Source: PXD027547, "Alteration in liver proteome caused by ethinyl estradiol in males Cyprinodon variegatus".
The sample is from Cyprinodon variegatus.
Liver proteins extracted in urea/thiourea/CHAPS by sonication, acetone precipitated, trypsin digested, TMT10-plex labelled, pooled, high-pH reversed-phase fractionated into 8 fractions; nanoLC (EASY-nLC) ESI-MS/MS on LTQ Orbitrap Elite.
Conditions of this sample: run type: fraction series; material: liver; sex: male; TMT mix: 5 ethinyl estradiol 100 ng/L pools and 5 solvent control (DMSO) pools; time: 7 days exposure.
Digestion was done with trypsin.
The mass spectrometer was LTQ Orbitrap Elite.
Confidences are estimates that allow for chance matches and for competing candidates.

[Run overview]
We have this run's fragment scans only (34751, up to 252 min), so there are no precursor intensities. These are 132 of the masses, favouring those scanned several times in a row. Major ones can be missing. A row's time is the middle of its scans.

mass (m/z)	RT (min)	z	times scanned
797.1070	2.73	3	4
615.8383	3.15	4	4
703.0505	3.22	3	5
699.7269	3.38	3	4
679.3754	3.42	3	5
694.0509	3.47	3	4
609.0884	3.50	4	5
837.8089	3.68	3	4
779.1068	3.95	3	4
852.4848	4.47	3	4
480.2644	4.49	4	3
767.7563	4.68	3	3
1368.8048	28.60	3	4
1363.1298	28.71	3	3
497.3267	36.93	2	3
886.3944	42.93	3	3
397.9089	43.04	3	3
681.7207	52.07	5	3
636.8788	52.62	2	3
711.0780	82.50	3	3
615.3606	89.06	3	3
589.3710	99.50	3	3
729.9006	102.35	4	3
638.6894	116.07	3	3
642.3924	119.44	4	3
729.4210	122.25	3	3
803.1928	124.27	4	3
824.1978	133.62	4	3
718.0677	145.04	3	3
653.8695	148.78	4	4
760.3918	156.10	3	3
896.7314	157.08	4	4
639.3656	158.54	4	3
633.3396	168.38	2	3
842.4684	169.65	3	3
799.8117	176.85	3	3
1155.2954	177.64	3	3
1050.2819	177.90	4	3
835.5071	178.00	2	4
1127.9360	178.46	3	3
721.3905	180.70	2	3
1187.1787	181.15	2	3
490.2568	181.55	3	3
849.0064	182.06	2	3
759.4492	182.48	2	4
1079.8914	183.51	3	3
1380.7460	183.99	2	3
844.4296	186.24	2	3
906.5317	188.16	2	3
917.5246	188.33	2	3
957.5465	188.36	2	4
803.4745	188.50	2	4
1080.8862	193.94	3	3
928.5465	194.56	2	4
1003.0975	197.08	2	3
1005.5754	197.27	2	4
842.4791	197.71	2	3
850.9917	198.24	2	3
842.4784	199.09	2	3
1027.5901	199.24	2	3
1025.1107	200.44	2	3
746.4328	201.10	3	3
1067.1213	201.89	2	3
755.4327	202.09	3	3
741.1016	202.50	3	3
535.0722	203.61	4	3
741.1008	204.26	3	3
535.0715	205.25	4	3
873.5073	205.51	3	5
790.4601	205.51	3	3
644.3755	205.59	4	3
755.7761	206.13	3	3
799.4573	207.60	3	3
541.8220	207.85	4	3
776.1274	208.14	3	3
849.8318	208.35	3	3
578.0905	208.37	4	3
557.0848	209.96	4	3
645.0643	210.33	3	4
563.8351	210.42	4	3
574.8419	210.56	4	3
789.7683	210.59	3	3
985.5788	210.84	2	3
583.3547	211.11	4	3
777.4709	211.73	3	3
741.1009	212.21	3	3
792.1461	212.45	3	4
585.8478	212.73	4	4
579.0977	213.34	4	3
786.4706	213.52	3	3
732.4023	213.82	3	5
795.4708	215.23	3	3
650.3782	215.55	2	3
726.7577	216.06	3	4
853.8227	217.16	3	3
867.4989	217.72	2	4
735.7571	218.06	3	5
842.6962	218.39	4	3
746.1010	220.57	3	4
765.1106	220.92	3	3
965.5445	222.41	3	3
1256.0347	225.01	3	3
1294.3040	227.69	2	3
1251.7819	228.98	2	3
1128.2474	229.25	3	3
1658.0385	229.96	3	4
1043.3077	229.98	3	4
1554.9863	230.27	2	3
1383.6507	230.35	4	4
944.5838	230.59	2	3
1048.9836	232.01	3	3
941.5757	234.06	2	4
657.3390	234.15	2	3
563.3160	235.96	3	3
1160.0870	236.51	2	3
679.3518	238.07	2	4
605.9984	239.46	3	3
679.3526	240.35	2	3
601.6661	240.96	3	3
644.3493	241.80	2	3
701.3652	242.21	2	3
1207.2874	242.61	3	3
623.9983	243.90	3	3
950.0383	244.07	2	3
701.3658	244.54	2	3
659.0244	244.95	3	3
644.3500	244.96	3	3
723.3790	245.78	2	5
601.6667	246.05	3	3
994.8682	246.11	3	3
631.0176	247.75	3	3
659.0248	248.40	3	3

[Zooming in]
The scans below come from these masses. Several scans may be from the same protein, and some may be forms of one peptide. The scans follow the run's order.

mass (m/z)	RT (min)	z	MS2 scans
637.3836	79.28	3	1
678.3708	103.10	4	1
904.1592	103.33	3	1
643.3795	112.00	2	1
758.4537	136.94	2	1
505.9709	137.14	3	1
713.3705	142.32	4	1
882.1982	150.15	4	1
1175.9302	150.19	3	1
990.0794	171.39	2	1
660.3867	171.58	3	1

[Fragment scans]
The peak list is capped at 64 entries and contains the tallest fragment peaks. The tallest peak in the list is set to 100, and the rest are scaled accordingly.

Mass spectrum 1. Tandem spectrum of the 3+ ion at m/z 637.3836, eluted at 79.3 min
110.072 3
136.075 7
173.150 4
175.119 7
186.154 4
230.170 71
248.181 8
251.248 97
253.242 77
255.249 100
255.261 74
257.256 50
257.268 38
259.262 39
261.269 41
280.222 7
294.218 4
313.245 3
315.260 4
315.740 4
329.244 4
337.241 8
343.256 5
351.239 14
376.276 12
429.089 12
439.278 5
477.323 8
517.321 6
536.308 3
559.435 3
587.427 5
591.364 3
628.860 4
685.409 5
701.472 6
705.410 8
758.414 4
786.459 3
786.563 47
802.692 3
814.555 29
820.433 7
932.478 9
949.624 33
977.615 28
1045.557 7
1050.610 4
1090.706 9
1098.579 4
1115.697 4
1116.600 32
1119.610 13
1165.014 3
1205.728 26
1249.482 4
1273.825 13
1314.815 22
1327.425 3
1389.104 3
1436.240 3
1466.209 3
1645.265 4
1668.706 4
Peak annotations:
| m/z | ion |
|---|---|
| 376.276 | y1 |
| 477.323 | y2 |
| 591.364 | y3 |
| 705.410 | y4 |
| 820.433 | y5 |
| 587.427 | b1 |
| 294.218 | b1^2 |
| 701.472 | b2 |
| 351.239 | b2^2 |
| 814.555 | b3 |
| 977.615 | b4 |
| 1090.706 | b5 |
| 1205.728 | b6 |
| 559.435 | a1 |
| 786.563 | a3 |
| 949.624 | a4 |
| 136.075 | immonium Y |
| 230.170 | tag ion |
Peptide: [TMT6plex]-K[TMT6plex]NLYIN[Deamidated]NNTK[TMT6plex] [fairly high, 90%]

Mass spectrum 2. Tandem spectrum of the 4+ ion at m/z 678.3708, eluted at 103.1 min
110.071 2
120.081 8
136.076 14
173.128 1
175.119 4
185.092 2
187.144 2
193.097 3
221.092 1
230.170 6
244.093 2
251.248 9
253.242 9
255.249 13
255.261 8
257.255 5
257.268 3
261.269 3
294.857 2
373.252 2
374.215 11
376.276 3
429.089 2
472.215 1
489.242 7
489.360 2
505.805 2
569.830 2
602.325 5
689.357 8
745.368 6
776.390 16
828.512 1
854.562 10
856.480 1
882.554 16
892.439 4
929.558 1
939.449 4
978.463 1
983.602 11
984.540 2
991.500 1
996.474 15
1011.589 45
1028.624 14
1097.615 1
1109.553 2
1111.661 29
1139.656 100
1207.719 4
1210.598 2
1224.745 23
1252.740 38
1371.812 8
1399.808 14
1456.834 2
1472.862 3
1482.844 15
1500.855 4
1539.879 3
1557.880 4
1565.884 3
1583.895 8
Peak annotations:
| m/z | ion |
|---|---|
| 175.119 | y1 |
| 374.215 | y3 |
| 489.242 | y4 |
| 602.325 | y5 |
| 689.357 | y6 |
| 776.390 | y7 |
| 939.449 | y8 |
| 996.474 | y9 |
| 1109.553 | y10 |
| 1210.598 | y11 |
| 373.252 | b3^2 |
| 882.554 | b4 |
| 294.857 | b4^3 |
| 1011.589 | b5 |
| 1139.656 | b6 |
| 1252.740 | b7 |
| 1399.808 | b8 |
| 1500.855 | b9 |
| 472.215 | y4-17 |
| 978.463 | y9-18 |
| 1482.844 | b9-18 |
| 1583.895 | b10-18 |
| 854.562 | a4 |
| 983.602 | a5 |
| 1111.661 | a6 |
| 1224.745 | a7 |
| 1371.812 | a8 |
| 1472.862 | a9 |
| 193.097 | int GY-28 |
| 221.092 | int GY |
| 244.093 | int DQ |
| 110.071 | immonium H |
| 120.081 | immonium F |
| 136.076 | immonium Y |
| 230.170 | tag ion |
Peptide: [TMT6plex]-GK[TMT6plex]THEQLFTTLGYSSLDQAR [high, 99%]

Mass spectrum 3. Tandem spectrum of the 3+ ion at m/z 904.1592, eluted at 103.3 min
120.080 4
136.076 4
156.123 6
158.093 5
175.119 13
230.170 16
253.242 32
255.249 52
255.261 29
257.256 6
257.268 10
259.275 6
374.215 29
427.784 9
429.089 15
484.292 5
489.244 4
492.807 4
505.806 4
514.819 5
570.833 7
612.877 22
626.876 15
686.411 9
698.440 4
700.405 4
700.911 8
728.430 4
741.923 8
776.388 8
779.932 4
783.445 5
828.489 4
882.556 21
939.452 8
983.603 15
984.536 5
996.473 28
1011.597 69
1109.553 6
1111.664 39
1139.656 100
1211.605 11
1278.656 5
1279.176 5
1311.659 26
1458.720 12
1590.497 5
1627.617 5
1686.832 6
The same neutral mass as scan 2, at another charge and at about the same time. Recurring here: scan 2's b6, y1, y3, y4, y7, y8, y9 and y10.
Peak annotations:
| m/z | ion |
|---|---|
| 175.119 | y1 |
| 374.215 | y3 |
| 489.244 | y4 |
| 776.388 | y7 |
| 939.452 | y8 |
| 996.473 | y9 |
| 1109.553 | y10 |
| 1311.659 | y12 |
| 1458.720 | y13 |
| 882.556 | b4 |
| 1011.597 | b5 |
| 1139.656 | b6 |
| 626.876 | b7^2 |
| 700.405 | b8^2 |
| 158.093 | y1-17 |
| 741.923 | b9-18^2 |
| 983.603 | a5 |
| 1111.664 | a6 |
| 120.080 | immonium F |
| 136.076 | immonium Y |
| 230.170 | tag ion |
Peptide: [TMT6plex]-GK[TMT6plex]THEQLFTTLGYSSLDQAR [high, 99%]

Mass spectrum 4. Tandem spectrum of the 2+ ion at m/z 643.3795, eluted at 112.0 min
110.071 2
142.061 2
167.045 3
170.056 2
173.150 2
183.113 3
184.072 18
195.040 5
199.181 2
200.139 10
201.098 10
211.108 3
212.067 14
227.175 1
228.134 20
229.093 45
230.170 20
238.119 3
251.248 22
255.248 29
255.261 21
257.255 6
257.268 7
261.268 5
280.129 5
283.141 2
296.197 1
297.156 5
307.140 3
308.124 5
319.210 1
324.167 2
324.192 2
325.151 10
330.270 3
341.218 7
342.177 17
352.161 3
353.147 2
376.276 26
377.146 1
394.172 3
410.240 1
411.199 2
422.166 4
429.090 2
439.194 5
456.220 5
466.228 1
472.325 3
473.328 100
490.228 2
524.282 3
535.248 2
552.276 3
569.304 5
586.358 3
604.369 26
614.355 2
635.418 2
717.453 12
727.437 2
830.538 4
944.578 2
Peak annotations:
| m/z | ion |
|---|---|
| 376.276 | y1 |
| 473.328 | y2 |
| 604.369 | y3 |
| 717.453 | y4 |
| 830.538 | y5 |
| 944.578 | y6 |
| 586.358 | y8^2 |
| 229.093 | b2 |
| 342.177 | b3 |
| 456.220 | b4 |
| 569.304 | b5 |
| 212.067 | b2-17 |
| 324.167 | b3-18 |
| 325.151 | b3-17 |
| 439.194 | b4-17 |
| 552.276 | b5-17 |
| 201.098 | a2 |
| 199.181 | int LL-28 |
| 200.139 | int NL-28 |
| 227.175 | int LL |
| 228.134 | int NL |
| 341.218 | int LNL |
| 230.170 | tag ion |
Peptide: NNLNLLMPK[TMT6plex] [high, 99%]

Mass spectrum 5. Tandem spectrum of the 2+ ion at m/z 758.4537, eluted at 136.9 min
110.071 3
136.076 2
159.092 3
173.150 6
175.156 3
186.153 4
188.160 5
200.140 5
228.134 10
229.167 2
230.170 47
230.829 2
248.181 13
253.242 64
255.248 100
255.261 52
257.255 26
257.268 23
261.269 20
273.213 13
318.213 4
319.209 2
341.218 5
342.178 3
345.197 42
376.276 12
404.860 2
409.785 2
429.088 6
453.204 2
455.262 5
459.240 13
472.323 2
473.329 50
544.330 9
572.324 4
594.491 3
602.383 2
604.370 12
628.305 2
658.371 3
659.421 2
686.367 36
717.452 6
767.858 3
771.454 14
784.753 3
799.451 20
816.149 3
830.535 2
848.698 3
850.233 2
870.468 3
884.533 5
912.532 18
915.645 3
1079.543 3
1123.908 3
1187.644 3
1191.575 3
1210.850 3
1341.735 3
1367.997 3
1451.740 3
Against scan 4, this peptide measures about 230.15 Da heavier. Recurring here: scan 4's y1, y2, y3, y4 and y5. Moved by the same mass: that scan's b2 to 459.240, b3 to 572.324, b4 to 686.367, b5 to 799.451.
Peak annotations:
| m/z | ion |
|---|---|
| 376.276 | y1 |
| 473.329 | y2 |
| 604.370 | y3 |
| 717.452 | y4 |
| 830.535 | y5 |
| 345.197 | b1 |
| 459.240 | b2 |
| 572.324 | b3 |
| 686.367 | b4 |
| 799.451 | b5 |
| 912.532 | b6 |
| 544.330 | a3 |
| 658.371 | a4 |
| 771.454 | a5 |
| 341.218 | int LNL |
| 342.178 | int NLN |
| 455.262 | int NLNL |
| 230.170 | tag ion |
Peptide: [TMT6plex]-N[Deamidated]NLNLLMPK[TMT6plex] [high, 98%]

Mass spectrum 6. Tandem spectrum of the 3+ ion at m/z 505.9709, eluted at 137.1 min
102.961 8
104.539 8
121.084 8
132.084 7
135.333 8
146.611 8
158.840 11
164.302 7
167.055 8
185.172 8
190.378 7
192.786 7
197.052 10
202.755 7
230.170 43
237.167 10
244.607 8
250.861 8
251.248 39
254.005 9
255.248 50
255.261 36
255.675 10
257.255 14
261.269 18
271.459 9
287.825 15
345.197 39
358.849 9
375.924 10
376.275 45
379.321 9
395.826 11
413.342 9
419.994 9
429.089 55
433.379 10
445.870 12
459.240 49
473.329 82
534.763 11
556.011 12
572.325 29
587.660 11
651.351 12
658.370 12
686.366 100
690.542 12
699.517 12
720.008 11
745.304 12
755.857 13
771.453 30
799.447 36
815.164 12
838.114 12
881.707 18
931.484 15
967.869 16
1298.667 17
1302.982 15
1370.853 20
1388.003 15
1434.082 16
The same neutral mass as scan 5, at another charge and at about the same time. Shared peaks include scan 5's b1, b2, b3, b4, b5, y1 and y2.
Peak annotations:
| m/z | ion |
|---|---|
| 376.275 | y1 |
| 473.329 | y2 |
| 237.167 | y2^2 |
| 345.197 | b1 |
| 459.240 | b2 |
| 572.325 | b3 |
| 686.366 | b4 |
| 799.447 | b5 |
| 658.370 | a4 |
| 771.453 | a5 |
| 230.170 | tag ion |
Peptide: [TMT6plex]-N[Deamidated]NLNLLMPK[TMT6plex] [high, 98%]

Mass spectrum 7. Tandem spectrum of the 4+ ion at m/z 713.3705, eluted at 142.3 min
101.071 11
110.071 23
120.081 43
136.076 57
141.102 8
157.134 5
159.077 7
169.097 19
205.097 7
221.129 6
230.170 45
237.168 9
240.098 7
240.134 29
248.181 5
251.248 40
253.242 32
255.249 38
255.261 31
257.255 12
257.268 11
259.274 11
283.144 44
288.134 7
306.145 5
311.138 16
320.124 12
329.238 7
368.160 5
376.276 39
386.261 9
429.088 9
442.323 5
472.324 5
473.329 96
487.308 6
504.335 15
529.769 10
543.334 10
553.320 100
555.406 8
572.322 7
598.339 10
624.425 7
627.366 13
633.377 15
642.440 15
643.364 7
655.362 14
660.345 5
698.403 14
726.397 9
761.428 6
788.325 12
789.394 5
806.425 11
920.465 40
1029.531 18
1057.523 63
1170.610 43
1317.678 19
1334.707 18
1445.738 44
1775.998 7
Peak annotations:
| m/z | ion |
|---|---|
| 376.276 | y1 |
| 504.335 | y2 |
| 633.377 | y3 |
| 761.428 | y4 |
| 329.238 | b1 |
| 572.322 | b3 |
| 643.364 | b4 |
| 806.425 | b5 |
| 920.465 | b6 |
| 1057.523 | b7 |
| 1170.610 | b8 |
| 1317.678 | b9 |
| 1445.738 | b10 |
| 487.308 | y2-17 |
| 789.394 | b5-17 |
| 1029.531 | a7 |
| 101.071 | immonium Q |
| 110.071 | immonium H |
| 120.081 | immonium F |
| 136.076 | immonium Y |
| 230.170 | tag ion |
Peptide: [TMT6plex]-VNEAYNHLFQMLGQSQQEQK[TMT6plex] [high, 99%]

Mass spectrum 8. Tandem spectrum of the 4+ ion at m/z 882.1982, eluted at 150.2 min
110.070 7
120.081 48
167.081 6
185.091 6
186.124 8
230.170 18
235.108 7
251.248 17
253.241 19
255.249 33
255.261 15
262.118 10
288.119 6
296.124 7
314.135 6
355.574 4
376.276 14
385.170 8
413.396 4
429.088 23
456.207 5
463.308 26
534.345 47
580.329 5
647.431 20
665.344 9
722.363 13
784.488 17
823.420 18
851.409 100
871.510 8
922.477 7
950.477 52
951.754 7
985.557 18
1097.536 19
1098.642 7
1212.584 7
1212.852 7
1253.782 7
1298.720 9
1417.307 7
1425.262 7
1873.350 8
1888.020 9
Peak annotations:
| m/z | ion |
|---|---|
| 376.276 | y1 |
| 463.308 | y2 |
| 534.345 | y3 |
| 647.431 | y4 |
| 784.488 | y5 |
| 871.510 | y6 |
| 985.557 | y7 |
| 1098.642 | y8 |
| 665.344 | b4 |
| 722.363 | b5 |
| 851.409 | b6 |
| 950.477 | b7 |
| 1097.536 | b8 |
| 580.329 | a3 |
| 922.477 | a7 |
| 167.081 | int PS-18 |
| 185.091 | int PS |
| 235.108 | int FS |
| 262.118 | int FN |
| 288.119 | int SEA |
| 296.124 | int PSE-18 |
| 314.135 | int PSE |
| 385.170 | int PSEA |
| 456.207 | int PSEAA |
| 110.070 | immonium H |
| 120.081 | immonium F |
| 230.170 | tag ion |
Peptide: [TMT6plex]-TNYGGEVFNVDFSNPSEAAAQINSHIASK[TMT6plex] [fairly high, 90%]

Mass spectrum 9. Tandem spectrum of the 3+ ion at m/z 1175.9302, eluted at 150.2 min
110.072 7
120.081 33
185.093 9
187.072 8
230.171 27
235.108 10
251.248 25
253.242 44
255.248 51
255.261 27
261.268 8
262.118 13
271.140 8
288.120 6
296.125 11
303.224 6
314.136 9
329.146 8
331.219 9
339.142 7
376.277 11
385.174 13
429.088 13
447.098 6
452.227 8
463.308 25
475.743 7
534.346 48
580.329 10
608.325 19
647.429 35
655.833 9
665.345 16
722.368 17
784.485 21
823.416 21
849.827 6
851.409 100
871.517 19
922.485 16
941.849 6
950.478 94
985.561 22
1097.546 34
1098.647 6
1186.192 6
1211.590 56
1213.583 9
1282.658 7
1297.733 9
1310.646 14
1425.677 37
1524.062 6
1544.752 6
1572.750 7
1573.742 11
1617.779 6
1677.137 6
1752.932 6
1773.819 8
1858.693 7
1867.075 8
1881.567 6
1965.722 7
Same neutral mass as scan 8, in a different charge state and at about the same time. Recurring here: scan 8's y1, y2, y3, y4, y5, y6, y7 and y8.
Peak annotations:
| m/z | ion |
|---|---|
| 376.277 | y1 |
| 463.308 | y2 |
| 534.346 | y3 |
| 647.429 | y4 |
| 784.485 | y5 |
| 871.517 | y6 |
| 985.561 | y7 |
| 1098.647 | y8 |
| 1297.733 | y10 |
| 1752.932 | y15 |
| 331.219 | b1 |
| 608.325 | b3 |
| 665.345 | b4 |
| 722.368 | b5 |
| 851.409 | b6 |
| 950.478 | b7 |
| 1097.546 | b8 |
| 1211.590 | b9 |
| 1310.646 | b10 |
| 1425.677 | b11 |
| 1572.750 | b12 |
| 1773.819 | b14 |
| 303.224 | a1 |
| 580.329 | a3 |
| 823.416 | a6 |
| 922.485 | a7 |
| 1282.658 | a10 |
| 1544.752 | a12 |
| 185.093 | int PS |
| 187.072 | int GE |
| 235.108 | int FS |
| 262.118 | int FN |
| 271.140 | int AAQ |
| 288.120 | int SEA |
| 296.125 | int PSE-18 |
| 314.136 | int PSE |
| 329.146 | int NVD |
| 339.142 | int NSH |
| 385.174 | int PSEA |
| 452.227 | int INSH |
| 110.072 | immonium H |
| 120.081 | immonium F |
| 230.171 | tag ion |
| 1573.742 | b12+i |
Peptide: [TMT6plex]-TNYGGEVFNVDFSNPSEAAAQINSHIASK[TMT6plex] [high, 99%]

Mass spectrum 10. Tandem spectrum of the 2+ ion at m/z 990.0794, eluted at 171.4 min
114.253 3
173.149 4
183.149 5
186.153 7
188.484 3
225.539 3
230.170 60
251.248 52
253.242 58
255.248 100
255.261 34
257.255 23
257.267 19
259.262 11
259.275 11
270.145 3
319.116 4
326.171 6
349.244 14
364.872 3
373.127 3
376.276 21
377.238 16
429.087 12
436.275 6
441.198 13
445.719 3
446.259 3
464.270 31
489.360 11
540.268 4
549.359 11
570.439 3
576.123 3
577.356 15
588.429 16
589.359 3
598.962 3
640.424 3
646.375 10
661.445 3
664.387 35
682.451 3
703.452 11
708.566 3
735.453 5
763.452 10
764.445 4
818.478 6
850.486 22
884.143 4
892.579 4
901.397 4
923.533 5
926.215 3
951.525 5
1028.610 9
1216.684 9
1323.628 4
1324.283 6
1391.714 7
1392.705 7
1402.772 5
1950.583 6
Peak annotations:
| m/z | ion |
|---|---|
| 376.276 | y1 |
| 489.360 | y2 |
| 588.429 | y3 |
| 703.452 | y4 |
| 818.478 | y5 |
| 1028.610 | y7 |
| 1216.684 | y9 |
| 1402.772 | y11 |
| 377.238 | b1 |
| 464.270 | b2 |
| 577.356 | b3 |
| 664.387 | b4 |
| 763.452 | b5 |
| 850.486 | b6 |
| 951.525 | b7 |
| 1391.714 | b11 |
| 446.259 | b2-18 |
| 646.375 | b4-18 |
| 349.244 | a1 |
| 436.275 | a2 |
| 549.359 | a3 |
| 735.453 | a5 |
| 923.533 | a7 |
| 326.171 | int PLD |
| 441.198 | int PLDD |
| 540.268 | int PLDDV |
| 230.170 | tag ion |
Peptide: [TMT6plex]-FSISVSTPLDDVLK[TMT6plex] [high, 99%]

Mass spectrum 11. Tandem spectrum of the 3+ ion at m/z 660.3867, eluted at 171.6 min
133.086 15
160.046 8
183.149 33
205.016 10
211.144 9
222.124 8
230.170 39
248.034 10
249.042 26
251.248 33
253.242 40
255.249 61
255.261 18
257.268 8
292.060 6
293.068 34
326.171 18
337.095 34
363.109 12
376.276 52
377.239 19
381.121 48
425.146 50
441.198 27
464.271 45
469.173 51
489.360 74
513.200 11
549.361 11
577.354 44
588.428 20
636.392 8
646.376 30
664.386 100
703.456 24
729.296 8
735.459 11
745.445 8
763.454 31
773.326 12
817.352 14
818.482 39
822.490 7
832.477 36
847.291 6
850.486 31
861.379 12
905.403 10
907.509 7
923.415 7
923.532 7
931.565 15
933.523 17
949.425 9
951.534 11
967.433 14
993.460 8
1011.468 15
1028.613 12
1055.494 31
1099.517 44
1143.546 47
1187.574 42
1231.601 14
The same neutral mass as scan 10, in a different charge state and at about the same time. The peaks in common include scan 10's b6, b7, y1, y2, y3, y4, y5 and y7.
Peak annotations:
| m/z | ion |
|---|---|
| 376.276 | y1 |
| 489.360 | y2 |
| 588.428 | y3 |
| 703.456 | y4 |
| 818.482 | y5 |
| 931.565 | y6 |
| 1028.613 | y7 |
| 377.239 | b1 |
| 464.271 | b2 |
| 577.354 | b3 |
| 664.386 | b4 |
| 763.454 | b5 |
| 850.486 | b6 |
| 951.534 | b7 |
| 646.376 | b4-18 |
| 745.445 | b5-18 |
| 832.477 | b6-18 |
| 933.523 | b7-18 |
| 549.361 | a3 |
| 636.392 | a4 |
| 735.459 | a5 |
| 822.490 | a6 |
| 326.171 | int PLD |
| 441.198 | int PLDD |
| 230.170 | tag ion |
Peptide: [TMT6plex]-FSISVSTPLDDVLK[TMT6plex] [high, 99%]

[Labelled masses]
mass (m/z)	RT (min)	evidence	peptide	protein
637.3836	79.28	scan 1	[TMT6plex]-K[TMT6plex]NLYIN[Deamidated]NNTK[TMT6plex]	SUCLG1
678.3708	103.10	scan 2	[TMT6plex]-GK[TMT6plex]THEQLFTTLGYSSLDQAR	Serpin domain-containing protein (A0A3Q2DLZ7)
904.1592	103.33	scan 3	[TMT6plex]-GK[TMT6plex]THEQLFTTLGYSSLDQAR	Serpin domain-containing protein (A0A3Q2DLZ7)
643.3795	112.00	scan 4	NNLNLLMPK[TMT6plex]	Serpin domain-containing protein (A0A3Q2DLZ7)
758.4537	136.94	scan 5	[TMT6plex]-N[Deamidated]NLNLLMPK[TMT6plex]	Serpin domain-containing protein (A0A3Q2DLZ7)
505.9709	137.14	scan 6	[TMT6plex]-N[Deamidated]NLNLLMPK[TMT6plex]	Serpin domain-containing protein (A0A3Q2DLZ7)
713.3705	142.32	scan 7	[TMT6plex]-VNEAYNHLFQMLGQSQQEQK[TMT6plex]	Serpin domain-containing protein (A0A3Q2DLZ7)
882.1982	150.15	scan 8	[TMT6plex]-TNYGGEVFNVDFSNPSEAAAQINSHIASK[TMT6plex]	Serpin domain-containing protein (A0A3Q2DLZ7)
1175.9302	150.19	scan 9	[TMT6plex]-TNYGGEVFNVDFSNPSEAAAQINSHIASK[TMT6plex]	Serpin domain-containing protein (A0A3Q2DLZ7)
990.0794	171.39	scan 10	[TMT6plex]-FSISVSTPLDDVLK[TMT6plex]	Serpin domain-containing protein (A0A3Q2DLZ7)
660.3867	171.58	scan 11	[TMT6plex]-FSISVSTPLDDVLK[TMT6plex]	Serpin domain-containing protein (A0A3Q2DLZ7)

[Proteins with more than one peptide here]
- Scans 2, 3, 4, 5, 6, 7, 8, 9, 10 and 11: 5 peptides of Serpin domain-containing protein (A0A3Q2DLZ7). These scans cover residues 84-123, 148-176 and 294-316 of its 406 residues.